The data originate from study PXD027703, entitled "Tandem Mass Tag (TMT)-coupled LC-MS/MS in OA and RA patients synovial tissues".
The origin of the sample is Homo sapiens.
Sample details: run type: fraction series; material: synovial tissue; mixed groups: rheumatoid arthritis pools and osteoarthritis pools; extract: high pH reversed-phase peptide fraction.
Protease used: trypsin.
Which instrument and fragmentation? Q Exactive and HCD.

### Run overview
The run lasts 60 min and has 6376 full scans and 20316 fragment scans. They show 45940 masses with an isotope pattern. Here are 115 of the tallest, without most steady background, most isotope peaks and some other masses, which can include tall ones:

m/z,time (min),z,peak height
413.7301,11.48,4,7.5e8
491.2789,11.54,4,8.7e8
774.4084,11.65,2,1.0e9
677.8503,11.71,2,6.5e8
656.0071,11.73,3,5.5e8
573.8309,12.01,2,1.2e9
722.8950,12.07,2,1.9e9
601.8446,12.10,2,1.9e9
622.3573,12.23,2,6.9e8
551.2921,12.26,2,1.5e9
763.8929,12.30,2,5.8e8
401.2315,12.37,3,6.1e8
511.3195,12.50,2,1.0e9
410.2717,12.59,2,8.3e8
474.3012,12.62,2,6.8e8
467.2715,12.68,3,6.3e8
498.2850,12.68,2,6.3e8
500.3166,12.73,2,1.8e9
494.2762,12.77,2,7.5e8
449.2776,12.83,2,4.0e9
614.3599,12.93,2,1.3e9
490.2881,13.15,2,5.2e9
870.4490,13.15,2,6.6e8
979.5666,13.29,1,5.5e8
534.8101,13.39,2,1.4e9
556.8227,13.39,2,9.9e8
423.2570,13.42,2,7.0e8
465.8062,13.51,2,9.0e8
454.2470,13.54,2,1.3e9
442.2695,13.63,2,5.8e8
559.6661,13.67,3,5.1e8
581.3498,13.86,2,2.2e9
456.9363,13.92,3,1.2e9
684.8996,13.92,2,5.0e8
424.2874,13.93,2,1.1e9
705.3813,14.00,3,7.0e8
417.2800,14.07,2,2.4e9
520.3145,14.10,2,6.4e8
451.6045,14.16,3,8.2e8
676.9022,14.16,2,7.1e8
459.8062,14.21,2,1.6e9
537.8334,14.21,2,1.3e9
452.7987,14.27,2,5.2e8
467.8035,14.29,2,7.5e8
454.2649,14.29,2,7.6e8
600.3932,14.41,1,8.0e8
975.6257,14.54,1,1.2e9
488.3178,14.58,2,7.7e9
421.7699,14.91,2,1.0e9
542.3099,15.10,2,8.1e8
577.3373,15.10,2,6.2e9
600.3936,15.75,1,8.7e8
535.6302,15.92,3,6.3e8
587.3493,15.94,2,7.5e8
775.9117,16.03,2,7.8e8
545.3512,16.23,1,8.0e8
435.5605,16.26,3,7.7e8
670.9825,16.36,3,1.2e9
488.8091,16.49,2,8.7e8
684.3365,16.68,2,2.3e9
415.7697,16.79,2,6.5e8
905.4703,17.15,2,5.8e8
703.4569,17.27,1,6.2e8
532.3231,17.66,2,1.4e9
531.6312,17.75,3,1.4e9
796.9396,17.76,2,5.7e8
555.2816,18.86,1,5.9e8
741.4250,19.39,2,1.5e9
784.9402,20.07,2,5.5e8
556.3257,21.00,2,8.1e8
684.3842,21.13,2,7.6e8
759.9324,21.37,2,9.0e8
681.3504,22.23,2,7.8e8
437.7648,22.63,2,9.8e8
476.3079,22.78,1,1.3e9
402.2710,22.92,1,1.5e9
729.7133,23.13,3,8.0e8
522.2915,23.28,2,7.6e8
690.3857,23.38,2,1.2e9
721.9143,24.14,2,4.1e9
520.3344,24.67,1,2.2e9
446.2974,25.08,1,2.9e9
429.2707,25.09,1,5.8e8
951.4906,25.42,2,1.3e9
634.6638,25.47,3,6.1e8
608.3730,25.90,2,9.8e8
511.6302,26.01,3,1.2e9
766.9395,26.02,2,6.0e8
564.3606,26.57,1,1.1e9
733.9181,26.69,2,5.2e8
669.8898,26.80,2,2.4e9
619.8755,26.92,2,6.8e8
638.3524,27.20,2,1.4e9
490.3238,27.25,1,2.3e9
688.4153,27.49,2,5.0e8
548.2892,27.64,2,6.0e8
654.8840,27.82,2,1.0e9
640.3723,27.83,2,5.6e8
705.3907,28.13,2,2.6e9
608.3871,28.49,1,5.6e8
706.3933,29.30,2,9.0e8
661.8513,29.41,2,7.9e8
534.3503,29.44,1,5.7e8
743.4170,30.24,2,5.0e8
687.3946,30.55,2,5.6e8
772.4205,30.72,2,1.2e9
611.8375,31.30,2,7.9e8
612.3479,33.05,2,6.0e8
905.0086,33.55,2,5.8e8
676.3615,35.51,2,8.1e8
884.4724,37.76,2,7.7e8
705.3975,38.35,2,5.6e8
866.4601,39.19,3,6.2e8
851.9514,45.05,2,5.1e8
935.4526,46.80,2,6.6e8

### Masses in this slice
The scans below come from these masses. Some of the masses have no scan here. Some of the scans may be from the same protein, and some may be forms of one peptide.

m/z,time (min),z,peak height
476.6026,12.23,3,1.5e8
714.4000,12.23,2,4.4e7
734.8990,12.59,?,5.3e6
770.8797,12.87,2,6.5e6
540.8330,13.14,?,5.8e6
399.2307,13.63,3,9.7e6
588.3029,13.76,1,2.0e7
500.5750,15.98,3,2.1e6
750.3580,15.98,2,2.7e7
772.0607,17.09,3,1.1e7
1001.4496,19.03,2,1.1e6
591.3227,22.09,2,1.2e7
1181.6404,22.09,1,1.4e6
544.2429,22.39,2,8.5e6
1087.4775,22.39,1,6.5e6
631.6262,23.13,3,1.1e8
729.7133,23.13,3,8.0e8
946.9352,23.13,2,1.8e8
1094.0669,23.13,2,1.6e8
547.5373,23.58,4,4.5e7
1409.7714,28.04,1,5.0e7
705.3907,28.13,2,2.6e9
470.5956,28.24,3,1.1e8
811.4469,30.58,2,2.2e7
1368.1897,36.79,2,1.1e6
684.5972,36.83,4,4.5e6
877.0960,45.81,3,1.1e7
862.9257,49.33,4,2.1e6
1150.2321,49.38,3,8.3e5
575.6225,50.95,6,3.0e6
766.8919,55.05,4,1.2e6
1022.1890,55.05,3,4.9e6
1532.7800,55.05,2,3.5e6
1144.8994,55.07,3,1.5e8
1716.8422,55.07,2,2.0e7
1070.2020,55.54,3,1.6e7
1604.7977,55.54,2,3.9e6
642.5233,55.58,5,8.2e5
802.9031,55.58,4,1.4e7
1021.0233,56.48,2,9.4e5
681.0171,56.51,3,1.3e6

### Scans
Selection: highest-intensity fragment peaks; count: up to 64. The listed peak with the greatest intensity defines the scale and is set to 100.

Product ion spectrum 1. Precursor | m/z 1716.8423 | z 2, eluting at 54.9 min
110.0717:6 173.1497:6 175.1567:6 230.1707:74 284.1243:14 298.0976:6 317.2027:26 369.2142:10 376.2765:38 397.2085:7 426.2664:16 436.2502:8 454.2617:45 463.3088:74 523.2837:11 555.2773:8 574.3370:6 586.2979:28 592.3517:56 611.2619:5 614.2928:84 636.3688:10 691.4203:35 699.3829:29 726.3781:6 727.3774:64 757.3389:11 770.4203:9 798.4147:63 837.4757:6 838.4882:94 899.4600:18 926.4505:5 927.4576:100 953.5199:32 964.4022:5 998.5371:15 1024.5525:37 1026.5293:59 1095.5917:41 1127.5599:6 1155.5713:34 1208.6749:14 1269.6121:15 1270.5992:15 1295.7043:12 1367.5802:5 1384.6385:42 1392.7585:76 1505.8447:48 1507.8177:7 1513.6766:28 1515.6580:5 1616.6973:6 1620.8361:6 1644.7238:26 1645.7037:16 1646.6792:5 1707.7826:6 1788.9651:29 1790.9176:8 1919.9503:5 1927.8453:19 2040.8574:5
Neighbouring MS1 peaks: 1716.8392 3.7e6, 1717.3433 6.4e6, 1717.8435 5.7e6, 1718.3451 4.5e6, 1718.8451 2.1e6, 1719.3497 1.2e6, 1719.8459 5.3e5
Shortlist: {"(tmt)-SHC(cam)IAEVENDEMPADLPSLAADFVESK(tmt)": "99%"}
Protein: Albumin (ALB, P02768)
Fragment annotation: b6 927.4576; y5 838.4882; b3 614.2928; y11 1392.7585; y2 463.3088; cleaved tag 230.1707; b4 727.3774; b5 798.4147; b7 1026.5293; y3 592.3517; y12 1505.8447; b2 454.2617; b10 1384.6385; y8 1095.5917; y1 376.2765; y7 1024.5525; y4 691.4203; b8 1155.5713; y6 953.5199; a4 699.3829; y15 1788.9651; b11 1513.6766; a3 586.2979; b1 317.2027; b12 1644.7238; b15 1927.8453; a6 899.4600; a2 426.2664; b9 1269.6121; a7 998.5371; int PAD 284.1243; y9 1208.6749; y10 1295.7043; int PSLA 369.2142; a5 770.4203; b2-H2O 436.2502; int PSLAAD 555.2773; int PADL 397.2085; y3-H2O 574.3370; int HC(cam) 298.0976; immonium H 110.0717

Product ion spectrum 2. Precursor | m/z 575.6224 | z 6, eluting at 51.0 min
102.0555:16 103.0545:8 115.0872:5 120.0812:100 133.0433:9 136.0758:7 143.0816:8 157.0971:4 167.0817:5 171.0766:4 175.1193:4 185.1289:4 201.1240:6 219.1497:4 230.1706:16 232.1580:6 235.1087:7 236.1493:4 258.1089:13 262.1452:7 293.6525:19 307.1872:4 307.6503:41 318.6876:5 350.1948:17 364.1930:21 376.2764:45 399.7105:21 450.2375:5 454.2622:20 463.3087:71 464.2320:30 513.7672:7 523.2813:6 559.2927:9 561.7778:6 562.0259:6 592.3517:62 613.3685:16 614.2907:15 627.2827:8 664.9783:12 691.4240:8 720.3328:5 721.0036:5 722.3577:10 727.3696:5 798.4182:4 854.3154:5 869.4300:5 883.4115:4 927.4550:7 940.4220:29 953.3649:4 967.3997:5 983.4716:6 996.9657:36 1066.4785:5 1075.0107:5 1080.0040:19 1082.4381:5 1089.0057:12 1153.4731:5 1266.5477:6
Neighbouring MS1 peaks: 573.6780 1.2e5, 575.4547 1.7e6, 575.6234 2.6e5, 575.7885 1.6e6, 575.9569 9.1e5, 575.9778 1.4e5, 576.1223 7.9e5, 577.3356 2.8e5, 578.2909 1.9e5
Against scan 1, this peptide measures about 16.02 Da heavier. Recurring here: scan 1's b2, b3, b5, b6, y1, y2, y3 and y4.
Shortlist: {"(tmt)-SHC(cam)IAEVENDEM(ox)PADLPSLAADFVESK(tmt)": "90%"}
Protein: Albumin (ALB, P02768)
Fragment annotation: immonium F 120.0812; y2 463.3087; y3 592.3517; y1 376.2764; b3^2 307.6503; b6^2 464.2320; b5^2 399.7105; b4^2 364.1930; b2 454.2622; cleaved tag 230.1706; immonium E 102.0555; b3 614.2907; int AAD 258.1089; immonium C(cam) 133.0433; int AA 143.0816; y4 691.4240; b6 927.4550; b7^2 513.7672; int SL 201.1240; y2^2 232.1580; int AA-CO 115.0872; b5 798.4182; int IA 185.1289

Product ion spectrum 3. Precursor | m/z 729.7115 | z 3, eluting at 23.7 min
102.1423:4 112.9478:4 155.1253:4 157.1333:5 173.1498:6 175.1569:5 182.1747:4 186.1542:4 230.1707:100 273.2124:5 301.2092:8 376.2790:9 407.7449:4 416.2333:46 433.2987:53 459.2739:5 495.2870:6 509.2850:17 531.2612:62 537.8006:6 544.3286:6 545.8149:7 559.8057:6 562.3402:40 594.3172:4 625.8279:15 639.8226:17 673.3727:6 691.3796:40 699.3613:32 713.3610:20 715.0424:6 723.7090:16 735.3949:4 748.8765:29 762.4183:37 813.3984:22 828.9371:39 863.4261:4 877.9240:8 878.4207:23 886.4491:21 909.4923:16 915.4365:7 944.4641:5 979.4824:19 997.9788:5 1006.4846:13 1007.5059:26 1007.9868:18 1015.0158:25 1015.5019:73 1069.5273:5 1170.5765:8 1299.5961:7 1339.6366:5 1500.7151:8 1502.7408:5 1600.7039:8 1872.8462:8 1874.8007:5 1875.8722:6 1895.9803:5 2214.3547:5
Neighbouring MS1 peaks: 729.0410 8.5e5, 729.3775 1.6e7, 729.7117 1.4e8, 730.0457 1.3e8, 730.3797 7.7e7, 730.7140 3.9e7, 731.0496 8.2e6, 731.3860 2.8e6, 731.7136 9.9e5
Shortlist: {"(tmt)-ADDK(tmt)ETC(cam)FAEEGK(tmt)": "99%"}
Protein: Albumin (ALB, P02768)
Fragment annotation: cleaved tag 230.1707; b3 531.2612; y2 433.2987; b2 416.2333; y4 691.3796; y3 562.3402; y10^2 828.9371; y5 762.4183; b9^2 748.8765; b10^2 813.3984; y11^2 886.4491; b8^2 713.3610; b5^2 509.2850; b7^2 639.8226; y6 909.4923; prec-H2O^3 723.7090; y1 376.2790; y8 1170.5765; b1 301.2092; b11^2 877.9240; y9 1299.5961; b6^2 559.8057; y4-H2O 673.3727; y3-H2O 544.3286; y7 1069.5273; a1 273.2124

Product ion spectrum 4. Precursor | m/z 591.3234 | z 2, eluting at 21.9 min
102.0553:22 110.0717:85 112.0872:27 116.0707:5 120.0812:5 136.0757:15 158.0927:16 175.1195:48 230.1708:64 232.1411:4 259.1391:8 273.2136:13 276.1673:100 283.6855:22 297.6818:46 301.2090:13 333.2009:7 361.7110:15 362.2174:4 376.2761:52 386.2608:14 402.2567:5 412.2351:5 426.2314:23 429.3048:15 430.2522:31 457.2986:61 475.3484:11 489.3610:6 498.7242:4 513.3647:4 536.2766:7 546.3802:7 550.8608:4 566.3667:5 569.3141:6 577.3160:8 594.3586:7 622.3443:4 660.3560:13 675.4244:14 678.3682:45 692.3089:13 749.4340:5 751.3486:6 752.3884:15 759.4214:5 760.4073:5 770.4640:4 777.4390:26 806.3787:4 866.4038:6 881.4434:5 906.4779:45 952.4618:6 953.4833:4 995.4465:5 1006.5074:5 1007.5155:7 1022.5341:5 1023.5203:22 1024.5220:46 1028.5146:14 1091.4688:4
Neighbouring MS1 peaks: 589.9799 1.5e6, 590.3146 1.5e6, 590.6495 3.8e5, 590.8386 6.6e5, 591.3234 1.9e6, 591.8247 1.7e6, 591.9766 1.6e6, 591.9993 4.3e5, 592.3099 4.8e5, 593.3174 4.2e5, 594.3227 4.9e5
Shortlist: {"(tmt)-AEFTVETR": "99%"}
Protein: Filamin-A (FLNA, P21333)
Fragment annotation: y2 276.1673; cleaved tag 230.1708; y1 175.1195; b6 906.4779; b4 678.3682; b2 430.2522; immonium R-NH3 112.0872; b5 777.4390; immonium E 102.0553; y1-NH3 158.0927; y6 752.3884; a1 273.2136; b1 301.2090; b4-H2O 660.3560; b3 577.3160; y2-NH3 259.1391; b7 1007.5155; immonium F 120.0812; a2 402.2567; y7 881.4434; b2-H2O 412.2351; b5-H2O 759.4214

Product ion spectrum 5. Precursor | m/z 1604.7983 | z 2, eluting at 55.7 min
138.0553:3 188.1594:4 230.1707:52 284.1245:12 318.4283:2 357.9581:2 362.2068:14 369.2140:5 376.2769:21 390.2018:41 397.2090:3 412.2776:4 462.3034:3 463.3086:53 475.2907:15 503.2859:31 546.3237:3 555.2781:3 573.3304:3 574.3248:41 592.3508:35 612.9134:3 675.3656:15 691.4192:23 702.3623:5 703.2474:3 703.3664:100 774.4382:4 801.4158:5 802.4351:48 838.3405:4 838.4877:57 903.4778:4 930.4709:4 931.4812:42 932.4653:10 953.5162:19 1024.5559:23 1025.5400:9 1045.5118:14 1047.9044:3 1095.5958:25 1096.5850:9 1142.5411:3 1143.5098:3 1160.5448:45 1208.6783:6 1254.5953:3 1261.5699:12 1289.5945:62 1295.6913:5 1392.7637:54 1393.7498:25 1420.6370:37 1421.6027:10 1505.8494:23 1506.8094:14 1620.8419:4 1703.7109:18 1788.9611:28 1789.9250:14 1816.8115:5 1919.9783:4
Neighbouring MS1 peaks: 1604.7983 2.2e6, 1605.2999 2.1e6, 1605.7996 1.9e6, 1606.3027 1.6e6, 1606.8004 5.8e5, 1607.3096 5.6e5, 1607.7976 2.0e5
Against scan 1, the neutral mass is about 224.09 Da lighter. The peaks in common include scan 1's y6, y7, y8, y9, y10, y11, y12 and y15. Moved by the same mass: that scan's b3 to 390.2018 (b1 here), b4 to 503.2859 (b2 here), b5 to 574.3248 (b3 here), b6 to 703.3664 (b4 here), b7 to 802.4351 (b5 here).
Shortlist: {"(tmt)-C(cam)IAEVENDEMPADLPSLAADFVESK(tmt)": "99%"}
Protein: Albumin (ALB, P02768)
Fragment annotation: b4 703.3664; b9 1289.5945; y5 838.4877; y11 1392.7637; y2 463.3086; cleaved tag 230.1707; b5 802.4351; b8 1160.5448; b6 931.4812; b1 390.2018; b3 574.3248; b10 1420.6370; y3 592.3508; b2 503.2859; y15 1788.9611; y8 1095.5958; y12 1505.8494; y4 691.4192; y7 1024.5559; y1 376.2769; y6 953.5162; a2 475.2907; b7 1045.5118; a1 362.2068; int PAD 284.1245; y9 1208.6783; b14 1816.8115; y10 1295.6913; int PSLA 369.2140; y16 1919.9783; a5 774.4382; a6 903.4778; a3 546.3237; int PSLAAD 555.2781; b8-NH3 1143.5098; int PADL 397.2090; b8-H2O 1142.5411

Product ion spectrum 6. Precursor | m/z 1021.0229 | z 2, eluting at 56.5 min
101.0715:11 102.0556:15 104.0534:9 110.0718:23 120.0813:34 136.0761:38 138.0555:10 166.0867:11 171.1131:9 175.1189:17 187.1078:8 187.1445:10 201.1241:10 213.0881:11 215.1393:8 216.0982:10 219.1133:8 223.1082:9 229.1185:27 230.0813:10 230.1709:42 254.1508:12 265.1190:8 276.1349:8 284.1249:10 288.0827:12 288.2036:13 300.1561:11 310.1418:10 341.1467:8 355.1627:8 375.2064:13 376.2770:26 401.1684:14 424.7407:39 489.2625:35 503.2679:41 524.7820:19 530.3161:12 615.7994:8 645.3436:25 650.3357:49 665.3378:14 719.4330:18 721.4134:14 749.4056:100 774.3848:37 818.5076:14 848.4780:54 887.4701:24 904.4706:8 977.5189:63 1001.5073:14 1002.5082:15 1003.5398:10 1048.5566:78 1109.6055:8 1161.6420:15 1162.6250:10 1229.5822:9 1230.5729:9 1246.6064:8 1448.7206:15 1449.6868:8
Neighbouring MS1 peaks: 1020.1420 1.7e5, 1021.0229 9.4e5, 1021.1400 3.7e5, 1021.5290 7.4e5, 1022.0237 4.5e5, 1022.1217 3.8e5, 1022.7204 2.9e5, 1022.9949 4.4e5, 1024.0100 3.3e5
Shortlist: {"(tmt)-SADFVVEAIGDDVGTLGF": "99%"}
Protein: Filamin-A (FLNA, P21333)
Fragment annotation: b5 749.4056; b8 1048.5566; b7 977.5189; b6 848.4780; b4 650.3357; cleaved tag 230.1709; b3 503.2679; immonium F 120.0813; immonium E 102.0556; b12 1448.7206; b9 1161.6420; a5 721.4134; int IGDD 401.1684; int GDD 288.0827; y1 166.0867; int VEA 300.1561; y2 223.1082

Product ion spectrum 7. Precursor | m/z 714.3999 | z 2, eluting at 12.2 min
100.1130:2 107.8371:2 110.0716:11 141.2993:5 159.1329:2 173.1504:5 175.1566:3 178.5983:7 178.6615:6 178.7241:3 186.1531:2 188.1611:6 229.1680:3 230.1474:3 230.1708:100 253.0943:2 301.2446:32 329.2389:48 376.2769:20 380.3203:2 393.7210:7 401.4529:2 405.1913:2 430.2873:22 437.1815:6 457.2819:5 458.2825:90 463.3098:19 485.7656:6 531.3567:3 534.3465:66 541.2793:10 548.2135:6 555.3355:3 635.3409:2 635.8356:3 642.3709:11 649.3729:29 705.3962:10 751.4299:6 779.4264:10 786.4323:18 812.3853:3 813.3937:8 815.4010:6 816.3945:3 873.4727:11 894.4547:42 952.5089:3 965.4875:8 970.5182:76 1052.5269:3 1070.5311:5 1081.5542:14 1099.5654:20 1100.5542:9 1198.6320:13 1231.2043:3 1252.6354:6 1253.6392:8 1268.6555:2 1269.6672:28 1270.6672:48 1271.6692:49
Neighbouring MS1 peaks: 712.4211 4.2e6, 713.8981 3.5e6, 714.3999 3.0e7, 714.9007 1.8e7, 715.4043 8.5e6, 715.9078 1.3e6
Shortlist: {"(tmt)-VEPSHDASK(tmt)": "99%"}
Protein: Filamin-A (FLNA, P21333)
Fragment annotation: cleaved tag 230.1708; b2 458.2825; y7 970.5182; y3 534.3465; b1 329.2389; b6 894.4547; a1 301.2446; y4 649.3729; a2 430.2873; y1 376.2769; y8 1099.5654; y2 463.3098; y5 786.4323; y8-H2O 1081.5542; b4 642.3709; y6 873.4727; immonium H 110.0716; prec-H2O^2 705.3962; b5 779.4264; y8-H2O^2 541.2793; b7 965.4875; y5^2 393.7210; y7^2 485.7656; a5 751.4299; int PSHD 437.1815; b8 1052.5269; y7-H2O 952.5089; b3 555.3355; int HD 253.0943

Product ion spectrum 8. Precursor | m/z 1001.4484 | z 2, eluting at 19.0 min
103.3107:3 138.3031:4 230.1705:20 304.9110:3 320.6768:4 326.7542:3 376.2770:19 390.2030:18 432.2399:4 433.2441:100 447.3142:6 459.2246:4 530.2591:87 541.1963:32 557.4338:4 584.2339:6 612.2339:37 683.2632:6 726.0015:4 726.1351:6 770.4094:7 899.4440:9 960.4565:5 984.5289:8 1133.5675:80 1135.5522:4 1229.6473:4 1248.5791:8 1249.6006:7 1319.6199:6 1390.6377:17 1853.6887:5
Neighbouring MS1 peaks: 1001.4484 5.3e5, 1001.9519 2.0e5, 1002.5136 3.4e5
Shortlist: {"(tmt)-C(cam)C(triox)AAADPHEC(cam)YAK(tmt)": "90%"}
Protein: Albumin (ALB, P02768)
Fragment annotation: y7 1133.5675; b3 612.2339; b2 541.1963; cleaved tag 230.1705; y1 376.2770; b1 390.2030; y5 899.4440; y8 1248.5791; y4 770.4094; y2 447.3142; a3 584.2339; b4 683.2632; y9 1319.6199

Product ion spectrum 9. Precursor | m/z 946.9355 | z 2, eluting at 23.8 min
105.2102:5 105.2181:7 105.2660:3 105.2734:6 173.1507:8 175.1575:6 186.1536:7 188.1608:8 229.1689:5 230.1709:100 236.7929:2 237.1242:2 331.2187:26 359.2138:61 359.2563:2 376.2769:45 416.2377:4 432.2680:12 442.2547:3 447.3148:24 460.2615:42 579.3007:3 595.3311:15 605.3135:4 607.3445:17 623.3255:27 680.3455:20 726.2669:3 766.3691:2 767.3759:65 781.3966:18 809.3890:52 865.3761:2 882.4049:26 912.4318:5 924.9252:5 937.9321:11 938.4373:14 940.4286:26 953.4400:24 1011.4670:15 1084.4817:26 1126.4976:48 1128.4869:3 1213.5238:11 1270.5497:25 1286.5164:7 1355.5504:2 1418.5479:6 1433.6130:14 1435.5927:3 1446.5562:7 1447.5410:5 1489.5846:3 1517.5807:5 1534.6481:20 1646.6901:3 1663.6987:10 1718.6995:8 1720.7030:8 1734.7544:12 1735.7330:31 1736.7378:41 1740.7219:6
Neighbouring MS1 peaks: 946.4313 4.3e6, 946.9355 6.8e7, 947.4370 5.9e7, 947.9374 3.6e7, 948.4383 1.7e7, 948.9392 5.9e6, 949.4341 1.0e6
Shortlist: {"(tmt)-ETYGEMADC(cam)C(cam)AK(tmt)": "99%"}
Protein: Albumin (ALB, P02768)
Fragment annotation: cleaved tag 230.1709; y4 767.3759; b1 359.2138; b5 809.3890; b8 1126.4976; y1 376.2769; b2 460.2615; b3 623.3255; a1 331.2187; b6 940.4286; y7 1084.4817; y5 882.4049; y9 1270.5497; y2 447.3148; y6 953.4400; b4 680.3455; y11 1534.6481; a5 781.3966; y3 607.3445; b7 1011.4670; a3 595.3311; prec-H2O^2 iso1 938.4373; y10 1433.6130; a2 432.2680; y8 1213.5238; prec-H2O^2 937.9321; b10 1446.5562; b9 1286.5164; b11 1517.5807; a6 912.4318; b3-H2O 605.3135; b2-H2O 442.2547; y5-NH3 865.3761

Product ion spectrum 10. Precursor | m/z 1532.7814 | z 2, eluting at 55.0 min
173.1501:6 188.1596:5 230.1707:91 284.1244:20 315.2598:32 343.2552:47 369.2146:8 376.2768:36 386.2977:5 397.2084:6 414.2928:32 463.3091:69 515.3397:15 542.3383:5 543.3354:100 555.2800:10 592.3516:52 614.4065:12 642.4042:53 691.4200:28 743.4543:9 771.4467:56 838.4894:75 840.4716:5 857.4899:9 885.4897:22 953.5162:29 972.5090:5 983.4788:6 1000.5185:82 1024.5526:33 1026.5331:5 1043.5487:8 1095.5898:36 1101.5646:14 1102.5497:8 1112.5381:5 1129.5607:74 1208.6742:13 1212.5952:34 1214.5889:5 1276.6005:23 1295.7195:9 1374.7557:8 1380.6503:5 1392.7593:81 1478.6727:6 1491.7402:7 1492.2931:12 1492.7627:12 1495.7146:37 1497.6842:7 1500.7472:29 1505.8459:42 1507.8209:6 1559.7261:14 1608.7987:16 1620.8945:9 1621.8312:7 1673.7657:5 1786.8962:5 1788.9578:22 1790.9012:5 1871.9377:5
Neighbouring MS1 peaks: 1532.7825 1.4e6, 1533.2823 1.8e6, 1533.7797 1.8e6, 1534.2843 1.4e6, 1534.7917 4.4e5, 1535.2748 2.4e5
Compared with scan 2, this peptide measures about 384.14 Da lighter. Shared peaks include that scan's y1, y2, y3 and y4.
Shortlist: {"(tmt)-IAEVENDEM(ox)PADLPSLAADFVESK(tmt)": "99%"}
Protein: Albumin (ALB, P02768)
Fragment annotation: b3 543.3354; cleaved tag 230.1707; b7 1000.5185; y11 1392.7593; y5 838.4894; b8 1129.5607; y2 463.3091; b5 771.4467; b4 642.4042; y3 592.3516; b1 343.2552; y12 1505.8459; b12-CH4SO 1495.7146; y8 1095.5898; y1 376.2768; b9-CH4SO 1212.5952; y7 1024.5526; b2 414.2928; a1 315.2598; y6 953.5162; y4 691.4200; b9 1276.6005; b6 885.4897; y15 1788.9578; int PAD 284.1244; b13-CH4SO 1608.7987; a3 515.3397; a8 1101.5646; b12 1559.7261; y9 1208.6742; a4 614.4065; int PSLAAD 555.2800; a5 743.4543; y10 1295.7195; a6 857.4899; int PSLA 369.2146; y11-H2O 1374.7557; int PADL 397.2084; a2 386.2977; b8-NH3 1112.5381

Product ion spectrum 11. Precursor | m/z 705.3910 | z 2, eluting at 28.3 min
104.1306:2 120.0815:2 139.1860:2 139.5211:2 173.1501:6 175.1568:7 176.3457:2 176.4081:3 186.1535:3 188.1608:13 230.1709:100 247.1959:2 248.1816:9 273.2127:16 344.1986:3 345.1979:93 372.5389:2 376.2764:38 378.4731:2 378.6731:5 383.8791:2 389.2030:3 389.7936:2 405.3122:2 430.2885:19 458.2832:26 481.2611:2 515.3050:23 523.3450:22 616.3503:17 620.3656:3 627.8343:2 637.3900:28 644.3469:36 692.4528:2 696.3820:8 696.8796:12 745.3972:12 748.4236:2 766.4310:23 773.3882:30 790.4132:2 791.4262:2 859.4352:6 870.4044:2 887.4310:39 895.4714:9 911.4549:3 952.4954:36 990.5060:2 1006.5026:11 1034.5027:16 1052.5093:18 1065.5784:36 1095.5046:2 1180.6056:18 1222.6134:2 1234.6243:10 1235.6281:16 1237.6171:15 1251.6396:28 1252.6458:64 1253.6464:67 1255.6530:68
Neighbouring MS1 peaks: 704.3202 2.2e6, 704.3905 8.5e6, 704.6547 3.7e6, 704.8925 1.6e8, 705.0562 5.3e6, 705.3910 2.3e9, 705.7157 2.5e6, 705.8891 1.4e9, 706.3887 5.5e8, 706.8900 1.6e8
Shortlist: {"(tmt)-DLGEENFK(tmt)": "99%"}
Protein: Albumin (ALB, P02768)
Fragment annotation: cleaved tag 230.1709; b1 345.1979; b6 887.4310; y1 376.2764; y6 952.4954; y7 1065.5784; b4 644.3469; b5 773.3882; y3 637.3900; b2 458.2832; b3 515.3050; y4 766.4310; y2 523.3450; a2 430.2885; a4 616.3503; b7 1034.5027; a5 745.3972; prec-NH3^2 696.8796; a7 1006.5026; y5 895.4714; prec-H2O^2 696.3820; a6 859.4352; y3-NH3 620.3656; y4-H2O 748.4236; b6-NH3 870.4044; immonium F 120.0815

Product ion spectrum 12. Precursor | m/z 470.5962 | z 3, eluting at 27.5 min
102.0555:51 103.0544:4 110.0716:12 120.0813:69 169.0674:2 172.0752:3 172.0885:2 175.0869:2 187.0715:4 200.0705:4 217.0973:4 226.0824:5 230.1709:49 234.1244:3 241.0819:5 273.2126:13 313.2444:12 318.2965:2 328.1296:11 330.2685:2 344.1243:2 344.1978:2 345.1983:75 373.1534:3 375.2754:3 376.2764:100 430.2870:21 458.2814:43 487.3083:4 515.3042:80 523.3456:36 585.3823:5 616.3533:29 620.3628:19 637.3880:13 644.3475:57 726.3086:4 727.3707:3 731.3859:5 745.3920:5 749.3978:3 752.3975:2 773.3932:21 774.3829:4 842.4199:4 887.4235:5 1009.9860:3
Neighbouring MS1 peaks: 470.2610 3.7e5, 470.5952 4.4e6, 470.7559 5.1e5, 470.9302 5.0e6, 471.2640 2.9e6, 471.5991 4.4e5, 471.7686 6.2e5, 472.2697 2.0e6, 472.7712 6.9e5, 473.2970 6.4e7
Same neutral mass as scan 11, at another charge. Recurring here: that scan's b1, b2, b3, b4, b5, y1, y2 and y3.
Shortlist: {"(tmt)-DLGEENFK(tmt)": "99%"}
Protein: Albumin (ALB, P02768)
Fragment annotation: y1 376.2764; b3 515.3042; b1 345.1983; immonium F 120.0813; b4 644.3475; immonium E 102.0555; cleaved tag 230.1709; b2 458.2814; y2 523.3456; a4 616.3533; b5 773.3932; a2 430.2870; y3-NH3 620.3628; y3 637.3880; a5 745.3920; a3 487.3083; int GE 187.0715; y4-NH3 749.3978

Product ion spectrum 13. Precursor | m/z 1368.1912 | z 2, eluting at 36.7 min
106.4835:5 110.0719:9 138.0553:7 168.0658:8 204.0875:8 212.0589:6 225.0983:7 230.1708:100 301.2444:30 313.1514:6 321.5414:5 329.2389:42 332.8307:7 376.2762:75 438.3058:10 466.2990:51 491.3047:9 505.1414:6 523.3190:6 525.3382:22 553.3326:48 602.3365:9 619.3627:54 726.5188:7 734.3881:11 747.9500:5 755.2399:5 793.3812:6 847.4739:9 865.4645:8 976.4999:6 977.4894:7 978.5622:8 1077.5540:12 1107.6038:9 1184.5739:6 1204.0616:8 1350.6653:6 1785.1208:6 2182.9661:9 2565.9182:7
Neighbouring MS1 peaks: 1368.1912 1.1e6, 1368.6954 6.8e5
Shortlist: {"(tmt)-VHSPSGALEEC(cam)YVTEIDQDK(tmt)": "99%"}
Protein: Filamin-A (FLNA, P21333)
Fragment annotation: cleaved tag 230.1708; y1 376.2762; y3 619.3627; b2 466.2990; b3 553.3326; b1 329.2389; a1 301.2444; a3 525.3382; y7 1077.5540; y4 734.3881; a2 438.3058; b9 1107.6038; immonium H 110.0719; y3-NH3 602.3365; y5 847.4739; y2 491.3047; b7 865.4645; y19^2 1204.0616; b8 978.5622; int HS 225.0983; int PSGA 313.1514

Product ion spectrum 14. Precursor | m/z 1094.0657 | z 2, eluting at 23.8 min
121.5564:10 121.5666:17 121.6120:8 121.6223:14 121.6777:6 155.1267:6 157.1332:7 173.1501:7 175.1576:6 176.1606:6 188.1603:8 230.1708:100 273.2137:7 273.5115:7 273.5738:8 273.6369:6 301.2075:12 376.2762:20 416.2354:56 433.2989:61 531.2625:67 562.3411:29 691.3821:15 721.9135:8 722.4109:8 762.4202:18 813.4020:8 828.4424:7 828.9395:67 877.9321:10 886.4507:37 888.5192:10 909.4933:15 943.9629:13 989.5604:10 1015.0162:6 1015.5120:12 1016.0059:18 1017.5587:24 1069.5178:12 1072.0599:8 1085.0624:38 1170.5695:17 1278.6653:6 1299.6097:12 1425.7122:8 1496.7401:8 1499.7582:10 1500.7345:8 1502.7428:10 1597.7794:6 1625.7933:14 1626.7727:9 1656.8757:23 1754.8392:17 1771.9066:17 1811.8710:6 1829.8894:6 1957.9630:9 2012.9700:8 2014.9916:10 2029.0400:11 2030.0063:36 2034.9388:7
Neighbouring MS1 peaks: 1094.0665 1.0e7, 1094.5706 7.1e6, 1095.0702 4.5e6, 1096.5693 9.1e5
The same neutral mass as scan 3, in a different charge state and at about the same time. Shared peaks include scan 3's y4, y5, y6, y7, y8, y9, y10^2 and y11^2.
Shortlist: {"(tmt)-ADDK(tmt)ETC(cam)FAEEGK(tmt)": "99%"}
Protein: Albumin (ALB, P02768)
Fragment annotation: cleaved tag 230.1708; b3 531.2625; y10^2 828.9395; y2 433.2989; b2 416.2354; prec-H2O^2 1085.0624; y11^2 886.4507; y3 562.3411; b5 1017.5587; y10 1656.8757; y1 376.2762; y5 762.4202; b11 1754.8392; y11 1771.9066; y8 1170.5695; y6 909.4933; y4 691.3821; b10 1625.7933; y12^2 943.9629; b1 301.2075; y7 1069.5178; y9 1299.6097; b4 888.5192; b11^2 877.9321; b9 1496.7401; b8 1425.7122; b10^2 813.4020; a1 273.2137; b12 1811.8710

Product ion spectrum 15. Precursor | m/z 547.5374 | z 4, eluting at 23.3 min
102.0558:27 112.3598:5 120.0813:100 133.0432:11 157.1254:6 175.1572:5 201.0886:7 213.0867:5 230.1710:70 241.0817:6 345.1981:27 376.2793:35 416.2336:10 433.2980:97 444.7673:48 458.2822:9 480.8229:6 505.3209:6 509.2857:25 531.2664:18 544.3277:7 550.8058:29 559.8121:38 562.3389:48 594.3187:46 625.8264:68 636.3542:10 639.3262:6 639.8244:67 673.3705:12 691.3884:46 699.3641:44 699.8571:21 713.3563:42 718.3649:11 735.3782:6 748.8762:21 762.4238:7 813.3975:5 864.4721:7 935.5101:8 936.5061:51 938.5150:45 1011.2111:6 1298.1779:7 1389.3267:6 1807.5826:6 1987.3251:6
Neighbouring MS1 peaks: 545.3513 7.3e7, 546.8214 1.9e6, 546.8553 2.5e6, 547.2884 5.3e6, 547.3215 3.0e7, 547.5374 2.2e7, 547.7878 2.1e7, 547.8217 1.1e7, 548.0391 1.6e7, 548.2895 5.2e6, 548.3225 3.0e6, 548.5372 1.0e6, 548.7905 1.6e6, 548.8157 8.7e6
Same neutral mass as scan 14, at another charge. Shared peaks include that scan's b2, b3, b10^2, y1, y2, y3, y4 and y5.
Shortlist: {"(tmt)-ADDK(tmt)ETC(cam)FAEEGK(tmt)": "98%"}
Protein: Albumin (ALB, P02768)
Fragment annotation: immonium F 120.0813; y2 433.2980; cleaved tag 230.1710; b7^2 639.8244; b4^2 444.7673; y3 562.3389; y4 691.3884; b8^2 713.3563; b6^2 559.8121; y1 376.2793; b6-H2O^2 550.8058; immonium E 102.0558; b5^2 509.2857; b9^2 748.8762; b3 531.2664; y4-H2O 673.3705; immonium C(cam) 133.0432; b2 416.2336; y5 762.4238; int AE 201.0886; y3-H2O 544.3277; b10^2 813.3975

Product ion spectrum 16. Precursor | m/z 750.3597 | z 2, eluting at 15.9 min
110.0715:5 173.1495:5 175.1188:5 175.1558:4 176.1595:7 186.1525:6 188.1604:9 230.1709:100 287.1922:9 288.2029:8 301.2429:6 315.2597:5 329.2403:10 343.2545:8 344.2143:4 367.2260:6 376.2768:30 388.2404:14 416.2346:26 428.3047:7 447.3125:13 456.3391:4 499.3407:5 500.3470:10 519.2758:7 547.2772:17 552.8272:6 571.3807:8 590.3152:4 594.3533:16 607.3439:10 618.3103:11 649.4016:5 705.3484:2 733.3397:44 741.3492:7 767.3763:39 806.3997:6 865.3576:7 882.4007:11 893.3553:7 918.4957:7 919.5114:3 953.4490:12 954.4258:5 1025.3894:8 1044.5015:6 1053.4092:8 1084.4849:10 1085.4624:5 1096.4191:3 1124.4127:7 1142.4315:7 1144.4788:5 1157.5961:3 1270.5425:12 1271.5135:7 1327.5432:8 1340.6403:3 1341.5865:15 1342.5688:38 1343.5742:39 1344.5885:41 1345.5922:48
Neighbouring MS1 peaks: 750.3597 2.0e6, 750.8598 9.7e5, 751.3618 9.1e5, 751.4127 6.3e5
Compared with scan 9, this peptide measures about 393.15 Da lighter. Shared peaks include scan 9's y1, y2, y3, y4, y5, y6 and y7. Shifted by that mass: that scan's b4 to 287.1922 (b1 here), b5 to 416.2346 (b2 here), b6 to 547.2772 (b3 here), b7 to 618.3103 (b4 here), b8 to 733.3397 (b5 here).
Shortlist: {"(tmt)-GEMADC(cam)C(cam)AK(tmt)": "99%"}
Protein: Albumin (ALB, P02768)
Fragment annotation: cleaved tag 230.1709; b5 733.3397; y4 767.3763; y1 376.2768; b2 416.2346; b3 547.2772; a2 388.2404; y2 447.3125; y6 953.4490; b4 618.3103; y5 882.4007; y7 1084.4849; y3 607.3439; b1 287.1922; b7 1053.4092; a3 519.2758; prec-H2O^2 741.3492; y3-NH3 590.3152; a5 705.3484

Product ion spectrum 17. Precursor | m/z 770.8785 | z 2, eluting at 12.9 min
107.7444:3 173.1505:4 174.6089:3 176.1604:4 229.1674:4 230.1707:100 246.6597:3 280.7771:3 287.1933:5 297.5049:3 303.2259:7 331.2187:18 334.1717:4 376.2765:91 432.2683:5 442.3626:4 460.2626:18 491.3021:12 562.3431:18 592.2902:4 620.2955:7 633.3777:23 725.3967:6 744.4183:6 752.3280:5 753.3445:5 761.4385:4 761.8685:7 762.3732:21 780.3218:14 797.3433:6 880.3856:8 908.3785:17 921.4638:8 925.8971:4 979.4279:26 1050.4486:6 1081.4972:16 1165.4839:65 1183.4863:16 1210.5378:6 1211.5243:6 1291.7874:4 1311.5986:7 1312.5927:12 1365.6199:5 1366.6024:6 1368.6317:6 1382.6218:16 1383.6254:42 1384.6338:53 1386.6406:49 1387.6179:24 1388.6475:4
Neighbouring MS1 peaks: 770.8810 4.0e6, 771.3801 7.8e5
Shortlist: {"(tmt)-TEC(cam)C(cam)QAADK(tmt)": "99%"}
Protein: Albumin (ALB, P02768)
Fragment annotation: cleaved tag 230.1707; y1 376.2765; b8 1165.4839; b6 979.4279; y4 633.3777; prec-NH3^2 762.3732; b2 460.2626; y3 562.3431; b1 331.2187; b5 908.3785; y7 1081.4972; b4 780.3218; y2 491.3021; a5 880.3856; y6 921.4638; b3 620.2955; prec-H2O^2 761.8685; a1 303.2259; b7 1050.4486; y8 1210.5378; y5-NH3 744.4183; a2 432.2683; a4 752.3280; a3 592.2902; y5 761.4385

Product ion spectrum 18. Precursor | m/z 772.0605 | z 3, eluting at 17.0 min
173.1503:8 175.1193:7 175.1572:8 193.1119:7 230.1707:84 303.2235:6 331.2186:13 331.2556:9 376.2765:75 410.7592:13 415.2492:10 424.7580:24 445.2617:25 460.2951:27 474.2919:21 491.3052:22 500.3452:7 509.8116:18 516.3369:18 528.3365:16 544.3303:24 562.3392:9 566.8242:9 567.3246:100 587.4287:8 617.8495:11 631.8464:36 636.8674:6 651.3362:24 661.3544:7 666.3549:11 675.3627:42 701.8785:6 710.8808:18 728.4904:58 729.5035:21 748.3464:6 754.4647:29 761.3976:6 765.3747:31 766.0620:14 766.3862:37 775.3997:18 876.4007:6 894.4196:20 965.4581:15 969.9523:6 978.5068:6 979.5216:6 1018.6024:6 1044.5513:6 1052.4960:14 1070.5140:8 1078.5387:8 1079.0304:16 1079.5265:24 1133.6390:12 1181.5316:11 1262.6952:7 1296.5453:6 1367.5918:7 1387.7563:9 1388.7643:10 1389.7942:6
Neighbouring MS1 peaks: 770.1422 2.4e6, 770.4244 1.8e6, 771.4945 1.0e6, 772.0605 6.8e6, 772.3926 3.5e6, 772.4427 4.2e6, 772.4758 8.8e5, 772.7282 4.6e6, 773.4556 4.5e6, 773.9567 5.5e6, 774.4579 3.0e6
Shortlist: {"(tmt)-K(tmt)TC(cam)VADESAENC(cam)DK(tmt)": "99%"}
Protein: Albumin (ALB, P02768)
Fragment annotation: b6^2 567.3246; cleaved tag 230.1707; y1 376.2765; b8^2 675.3627; prec-NH3^3 766.3862; b7^2 631.8464; y4 765.3747; y3 651.3362; b3^2 424.7580; y2 491.3052; b4^2 474.2919; y5 894.4196; b10^2 775.3997; b9^2 710.8808; b5^2 509.8116; y6 965.4581; y7 1052.4960; prec-H2O^3 766.0620; b6 1133.6390; y8 1181.5316; b8-H2O^2 666.3549; b1 587.4287; y10 1367.5918; b7 1262.6952; b9-H2O^2 701.8785; b13^2 969.9523; y4-NH3 748.3464

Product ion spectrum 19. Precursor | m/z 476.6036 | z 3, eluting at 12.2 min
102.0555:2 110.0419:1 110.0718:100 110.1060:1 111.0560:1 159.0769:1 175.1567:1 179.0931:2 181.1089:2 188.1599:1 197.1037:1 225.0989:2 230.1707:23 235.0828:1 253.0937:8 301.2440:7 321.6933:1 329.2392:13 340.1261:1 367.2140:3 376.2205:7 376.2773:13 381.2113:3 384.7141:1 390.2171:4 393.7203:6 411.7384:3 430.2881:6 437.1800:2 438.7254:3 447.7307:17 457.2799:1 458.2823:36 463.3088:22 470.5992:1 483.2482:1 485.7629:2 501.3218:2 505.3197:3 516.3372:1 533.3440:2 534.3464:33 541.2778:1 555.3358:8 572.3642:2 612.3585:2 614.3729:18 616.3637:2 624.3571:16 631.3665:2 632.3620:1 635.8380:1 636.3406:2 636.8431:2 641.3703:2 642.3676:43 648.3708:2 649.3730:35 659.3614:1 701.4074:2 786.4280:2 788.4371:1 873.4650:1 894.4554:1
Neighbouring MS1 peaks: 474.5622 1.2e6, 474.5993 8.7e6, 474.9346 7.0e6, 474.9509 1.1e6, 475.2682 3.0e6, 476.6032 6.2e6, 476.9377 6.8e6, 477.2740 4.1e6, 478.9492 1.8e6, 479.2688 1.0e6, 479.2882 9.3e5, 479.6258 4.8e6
Same neutral mass as scan 7, at another charge and at about the same time. Shared peaks include that scan's y1, y2, y3, y4, y5, y5^2, y6 and y7^2.
Shortlist: {"(tmt)-VEPSHDASK(tmt)": "99%"}
Protein: Filamin-A (FLNA, P21333)
Fragment annotation: immonium H 110.0718; b4 642.3676; b2 458.2823; y4 649.3730; y3 534.3464; cleaved tag 230.1707; y2 463.3088; a4 614.3729; b6^2 447.7307; b4-H2O 624.3571; b1 329.2392; y1 376.2773; int HD 253.0937; b3 555.3358; a1 301.2440; a2 430.2881; y5^2 393.7203; b5^2 390.2171; b5-H2O^2 381.2113; b6-H2O^2 438.7254; y4-H2O 631.3665; y7^2 485.7629; immonium E 102.0555; y5 786.4280; int SH 225.0989; int PSHD 437.1800; y3-H2O 516.3372; y8-H2O^2 541.2778; b7^2 483.2482; y6 873.4650; int SHD 340.1261; prec-H2O^3 470.5992; int AS 159.0769; b6 894.4554; int SH-CO 197.1037; y5-H2O^2 384.7141

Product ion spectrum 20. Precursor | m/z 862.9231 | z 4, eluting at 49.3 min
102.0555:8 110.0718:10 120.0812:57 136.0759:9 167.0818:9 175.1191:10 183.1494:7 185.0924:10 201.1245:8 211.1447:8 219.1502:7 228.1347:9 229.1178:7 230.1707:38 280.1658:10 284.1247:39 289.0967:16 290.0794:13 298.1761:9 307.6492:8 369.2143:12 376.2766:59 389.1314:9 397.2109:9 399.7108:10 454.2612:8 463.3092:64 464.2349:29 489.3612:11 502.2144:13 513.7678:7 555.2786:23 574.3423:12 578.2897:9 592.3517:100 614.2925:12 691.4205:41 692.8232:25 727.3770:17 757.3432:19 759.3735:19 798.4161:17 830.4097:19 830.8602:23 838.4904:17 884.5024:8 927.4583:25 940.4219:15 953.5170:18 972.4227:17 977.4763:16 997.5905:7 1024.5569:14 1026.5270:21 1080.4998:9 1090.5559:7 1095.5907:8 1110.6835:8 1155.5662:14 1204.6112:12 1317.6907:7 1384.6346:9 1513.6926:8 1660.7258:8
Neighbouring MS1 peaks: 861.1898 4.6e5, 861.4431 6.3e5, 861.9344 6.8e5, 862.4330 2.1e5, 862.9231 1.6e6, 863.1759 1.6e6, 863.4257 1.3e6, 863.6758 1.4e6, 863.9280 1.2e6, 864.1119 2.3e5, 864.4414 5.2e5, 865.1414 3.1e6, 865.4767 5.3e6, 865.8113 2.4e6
The same neutral mass as scan 2, at another charge, but 2 min earlier. Recurring here: scan 2's b5^2, b6, b6^2, b7^2, y1, y2, y3 and y4.
Shortlist: {"(tmt)-SHC(cam)IAEVENDEM(ox)PADLPSLAADFVESK(tmt)": "99%"}
Protein: Albumin (ALB, P02768)
Fragment annotation: y3 592.3517; y2 463.3092; y1 376.2766; immonium F 120.0812; y4 691.4205; int PAD 284.1247; cleaved tag 230.1707; b6^2 464.2349; b6 927.4583; b10^2 692.8232; b12^2 830.8602; int PSLAAD 555.2786; b7 1026.5270; b11^2 757.3432; y6 953.5170; y5 838.4904; b15^2 972.4227; b5 798.4161; b4 727.3770; b8 1155.5662; y7 1024.5569; int PSLA 369.2143; b3 614.2925; y3-H2O 574.3423; immonium H 110.0718; int PS 185.0924; int LPS-H2O 280.1658; b5^2 399.7108; int PS-H2O 167.0818; b10 1384.6346; int LPS 298.1761; b8^2 578.2897; int PADL 397.2109; y8 1095.5907; b11 1513.6926; int SL 201.1245; immonium E 102.0555; b3^2 307.6492; b2 454.2612; b12 1660.7258; int LP 211.1447; int LP-CO 183.1494; b7^2 513.7678; int EV 229.1178

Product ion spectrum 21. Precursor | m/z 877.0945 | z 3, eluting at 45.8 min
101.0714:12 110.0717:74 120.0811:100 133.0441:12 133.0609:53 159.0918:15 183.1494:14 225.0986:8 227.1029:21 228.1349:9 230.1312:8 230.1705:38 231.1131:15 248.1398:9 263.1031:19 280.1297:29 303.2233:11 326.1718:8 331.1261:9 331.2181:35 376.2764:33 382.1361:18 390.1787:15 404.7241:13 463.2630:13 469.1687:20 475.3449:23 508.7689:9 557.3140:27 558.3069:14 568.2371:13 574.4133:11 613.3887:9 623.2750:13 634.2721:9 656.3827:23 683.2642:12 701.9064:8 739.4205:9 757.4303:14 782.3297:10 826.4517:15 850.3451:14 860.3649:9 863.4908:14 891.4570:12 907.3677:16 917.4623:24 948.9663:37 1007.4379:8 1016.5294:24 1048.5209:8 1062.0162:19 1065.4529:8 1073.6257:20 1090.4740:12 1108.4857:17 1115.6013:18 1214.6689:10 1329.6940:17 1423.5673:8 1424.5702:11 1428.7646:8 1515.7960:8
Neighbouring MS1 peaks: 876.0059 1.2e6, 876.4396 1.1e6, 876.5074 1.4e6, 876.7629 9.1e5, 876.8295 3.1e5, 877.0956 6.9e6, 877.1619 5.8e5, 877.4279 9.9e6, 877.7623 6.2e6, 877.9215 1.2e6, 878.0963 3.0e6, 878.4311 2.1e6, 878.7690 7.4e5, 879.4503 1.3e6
Shortlist: {"(tmt)-TPEVTC(cam)VVVDVSHEDPEVQFN": "99%"}
Protein: Immunoglobulin heavy constant gamma 2 (IGHG2, P01859)
Fragment annotation: immonium F 120.0811; immonium H 110.0717; y1 133.0609; cleaved tag 230.1705; b15^2 948.9663; b1 331.2181; y2 280.1297; b3 557.3140; b6 917.4623; b7 1016.5294; b4 656.3827; int PE 227.1029; int SHED 469.1687; y2-NH3 263.1031; b17^2 1062.0162; b8 1115.6013; int HED 382.1361; b10 1329.6940; y3-H2O 390.1787; b5 757.4303; immonium C(cam) 133.0441; b14^2 891.4570; immonium Q 101.0714; a1 303.2233; b9 1214.6689; b5-H2O 739.4205; int VQ 228.1349; int SH 225.0986; int PEV 326.1718; b11 1428.7646; b12 1515.7960

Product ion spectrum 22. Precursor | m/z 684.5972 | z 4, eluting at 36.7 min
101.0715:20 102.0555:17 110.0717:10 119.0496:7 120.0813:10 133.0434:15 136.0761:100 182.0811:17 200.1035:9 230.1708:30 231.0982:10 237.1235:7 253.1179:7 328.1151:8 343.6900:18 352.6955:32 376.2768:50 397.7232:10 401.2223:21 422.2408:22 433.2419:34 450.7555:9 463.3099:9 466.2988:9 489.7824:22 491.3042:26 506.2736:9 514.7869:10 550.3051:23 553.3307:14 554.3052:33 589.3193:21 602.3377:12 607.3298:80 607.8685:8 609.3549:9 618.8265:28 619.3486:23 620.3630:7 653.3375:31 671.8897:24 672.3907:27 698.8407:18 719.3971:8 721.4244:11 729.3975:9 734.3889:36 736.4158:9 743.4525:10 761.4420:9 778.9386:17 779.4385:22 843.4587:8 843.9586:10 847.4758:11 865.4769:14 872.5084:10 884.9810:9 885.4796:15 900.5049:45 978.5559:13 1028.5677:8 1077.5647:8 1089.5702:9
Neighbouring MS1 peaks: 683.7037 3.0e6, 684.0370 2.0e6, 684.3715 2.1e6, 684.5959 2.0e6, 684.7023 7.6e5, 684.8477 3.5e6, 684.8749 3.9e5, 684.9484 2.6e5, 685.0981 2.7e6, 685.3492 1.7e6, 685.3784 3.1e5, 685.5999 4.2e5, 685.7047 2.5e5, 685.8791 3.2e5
Same neutral mass as scan 13, in a different charge state and at about the same time. Recurring here: that scan's b3, b7, b8, y1, y2, y4, y5 and y7.
Shortlist: {"(tmt)-VHSPSGALEEC(cam)YVTEIDQDK(tmt)": "99%"}
Protein: Filamin-A (FLNA, P21333)
Fragment annotation: immonium Y 136.0761; y1 376.2768; y4 734.3889; b7^2 433.2419; b9^2 554.3052; cleaved tag 230.1708; b10^2 618.8265; y2 491.3042; b8^2 489.7824; immonium Q 101.0715; b11^2 698.8407; immonium E 102.0555; immonium C(cam) 133.0434; b3 553.3307; b7 865.4769; b8 978.5559; y3-NH3 602.3377; y5 847.4758; b6^2 397.7232; immonium H 110.0717; b2 466.2988; y7 1077.5647

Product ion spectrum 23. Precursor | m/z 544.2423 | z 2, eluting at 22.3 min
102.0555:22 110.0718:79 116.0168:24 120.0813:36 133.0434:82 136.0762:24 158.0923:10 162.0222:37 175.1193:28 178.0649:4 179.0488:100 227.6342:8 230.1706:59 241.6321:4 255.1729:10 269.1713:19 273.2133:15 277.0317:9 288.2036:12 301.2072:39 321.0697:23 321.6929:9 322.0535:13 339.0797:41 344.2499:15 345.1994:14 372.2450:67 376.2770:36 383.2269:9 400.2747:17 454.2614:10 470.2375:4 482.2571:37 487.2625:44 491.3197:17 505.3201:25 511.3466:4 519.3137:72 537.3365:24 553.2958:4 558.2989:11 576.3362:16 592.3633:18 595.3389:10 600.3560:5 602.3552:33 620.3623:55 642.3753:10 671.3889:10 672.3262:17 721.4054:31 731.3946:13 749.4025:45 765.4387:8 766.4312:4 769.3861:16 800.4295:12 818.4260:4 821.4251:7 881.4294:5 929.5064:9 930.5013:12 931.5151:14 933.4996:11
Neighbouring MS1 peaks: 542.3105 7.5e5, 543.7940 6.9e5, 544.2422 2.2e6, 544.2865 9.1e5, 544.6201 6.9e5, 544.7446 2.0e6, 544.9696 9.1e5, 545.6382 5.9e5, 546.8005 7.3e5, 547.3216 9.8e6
Shortlist: {"(tmt)-AAFTEC(cam)C(cam)": "99%"}
Protein: Albumin (ALB, P02768)
Fragment annotation: y1 179.0488; immonium C(cam) 133.0434; b3 519.3137; b2 372.2450; cleaved tag 230.1706; b4 620.3623; b5 749.4025; y2 339.0797; b1 301.2072; immonium F 120.0813; b4-H2O 602.3552; a5 721.4054; y2-H2O 321.0697; immonium E 102.0555; a4 592.3633; a3 491.3197; a1 273.2133; a2 344.2499; b5-H2O 731.3946

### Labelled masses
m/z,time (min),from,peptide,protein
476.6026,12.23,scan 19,(tmt)-VEPSHDASK(tmt),FLNA
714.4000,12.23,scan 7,(tmt)-VEPSHDASK(tmt),FLNA
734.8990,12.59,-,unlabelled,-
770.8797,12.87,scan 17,(tmt)-TEC(cam)C(cam)QAADK(tmt),ALB
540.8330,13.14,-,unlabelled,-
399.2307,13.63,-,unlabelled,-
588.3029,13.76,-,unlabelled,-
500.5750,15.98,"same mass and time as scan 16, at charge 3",(tmt)-GEMADC(cam)C(cam)AK(tmt),ALB
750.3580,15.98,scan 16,(tmt)-GEMADC(cam)C(cam)AK(tmt),ALB
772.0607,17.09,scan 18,(tmt)-K(tmt)TC(cam)VADESAENC(cam)DK(tmt),ALB
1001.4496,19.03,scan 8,(tmt)-C(cam)C(triox)AAADPHEC(cam)YAK(tmt),ALB
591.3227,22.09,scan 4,(tmt)-AEFTVETR,FLNA
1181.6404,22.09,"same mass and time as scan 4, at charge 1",(tmt)-AEFTVETR,FLNA
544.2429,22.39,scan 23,(tmt)-AAFTEC(cam)C(cam),ALB
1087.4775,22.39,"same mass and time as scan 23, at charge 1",(tmt)-AAFTEC(cam)C(cam),ALB
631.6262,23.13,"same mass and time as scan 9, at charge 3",(tmt)-ETYGEMADC(cam)C(cam)AK(tmt),ALB
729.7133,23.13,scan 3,(tmt)-ADDK(tmt)ETC(cam)FAEEGK(tmt),ALB
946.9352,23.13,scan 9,(tmt)-ETYGEMADC(cam)C(cam)AK(tmt),ALB
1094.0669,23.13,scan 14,(tmt)-ADDK(tmt)ETC(cam)FAEEGK(tmt),ALB
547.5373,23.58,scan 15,(tmt)-ADDK(tmt)ETC(cam)FAEEGK(tmt),ALB
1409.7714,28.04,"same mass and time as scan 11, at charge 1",(tmt)-DLGEENFK(tmt),ALB
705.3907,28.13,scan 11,(tmt)-DLGEENFK(tmt),ALB
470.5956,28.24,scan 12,(tmt)-DLGEENFK(tmt),ALB
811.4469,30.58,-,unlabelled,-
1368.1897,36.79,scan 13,(tmt)-VHSPSGALEEC(cam)YVTEIDQDK(tmt),FLNA
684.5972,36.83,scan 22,(tmt)-VHSPSGALEEC(cam)YVTEIDQDK(tmt),FLNA
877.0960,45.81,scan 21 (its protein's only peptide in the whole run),(tmt)-TPEVTC(cam)VVVDVSHEDPEVQFN,IGHG2 (rests on one peptide)
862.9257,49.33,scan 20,(tmt)-SHC(cam)IAEVENDEM(ox)PADLPSLAADFVESK(tmt),ALB
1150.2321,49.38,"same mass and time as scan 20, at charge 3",(tmt)-SHC(cam)IAEVENDEM(ox)PADLPSLAADFVESK(tmt),ALB
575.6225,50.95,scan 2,(tmt)-SHC(cam)IAEVENDEM(ox)PADLPSLAADFVESK(tmt),ALB
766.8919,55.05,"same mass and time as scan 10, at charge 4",(tmt)-IAEVENDEM(ox)PADLPSLAADFVESK(tmt),ALB
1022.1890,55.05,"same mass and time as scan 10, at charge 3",(tmt)-IAEVENDEM(ox)PADLPSLAADFVESK(tmt),ALB
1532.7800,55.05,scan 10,(tmt)-IAEVENDEM(ox)PADLPSLAADFVESK(tmt),ALB
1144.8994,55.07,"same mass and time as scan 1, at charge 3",(tmt)-SHC(cam)IAEVENDEMPADLPSLAADFVESK(tmt),ALB
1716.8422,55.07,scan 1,(tmt)-SHC(cam)IAEVENDEMPADLPSLAADFVESK(tmt),ALB
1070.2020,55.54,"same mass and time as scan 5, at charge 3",(tmt)-C(cam)IAEVENDEMPADLPSLAADFVESK(tmt),ALB
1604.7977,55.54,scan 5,(tmt)-C(cam)IAEVENDEMPADLPSLAADFVESK(tmt),ALB
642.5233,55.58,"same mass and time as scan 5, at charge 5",(tmt)-C(cam)IAEVENDEMPADLPSLAADFVESK(tmt),ALB
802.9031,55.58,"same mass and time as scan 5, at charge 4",(tmt)-C(cam)IAEVENDEMPADLPSLAADFVESK(tmt),ALB
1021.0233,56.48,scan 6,(tmt)-SADFVVEAIGDDVGTLGF,FLNA
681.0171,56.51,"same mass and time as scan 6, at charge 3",(tmt)-SADFVVEAIGDDVGTLGF,FLNA

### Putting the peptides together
- Scans 1, 2, 3, 5, 8, 9, 10, 11, 12, 14, 15, 16, 17, 18, 20 and 23: 11 peptides of Albumin (ALB, P02768). These scans cover residues 37-44, 75-88, 106-117, 187-198, 311-337, 384-396 and 585-597 of its 609 residues.
- Scans 4, 6, 7, 13, 19 and 22: 4 peptides of Filamin-A (FLNA, P21333). These scans cover residues 302-309, 594-611, 866-874 and 2368-2387 of its 2647 residues.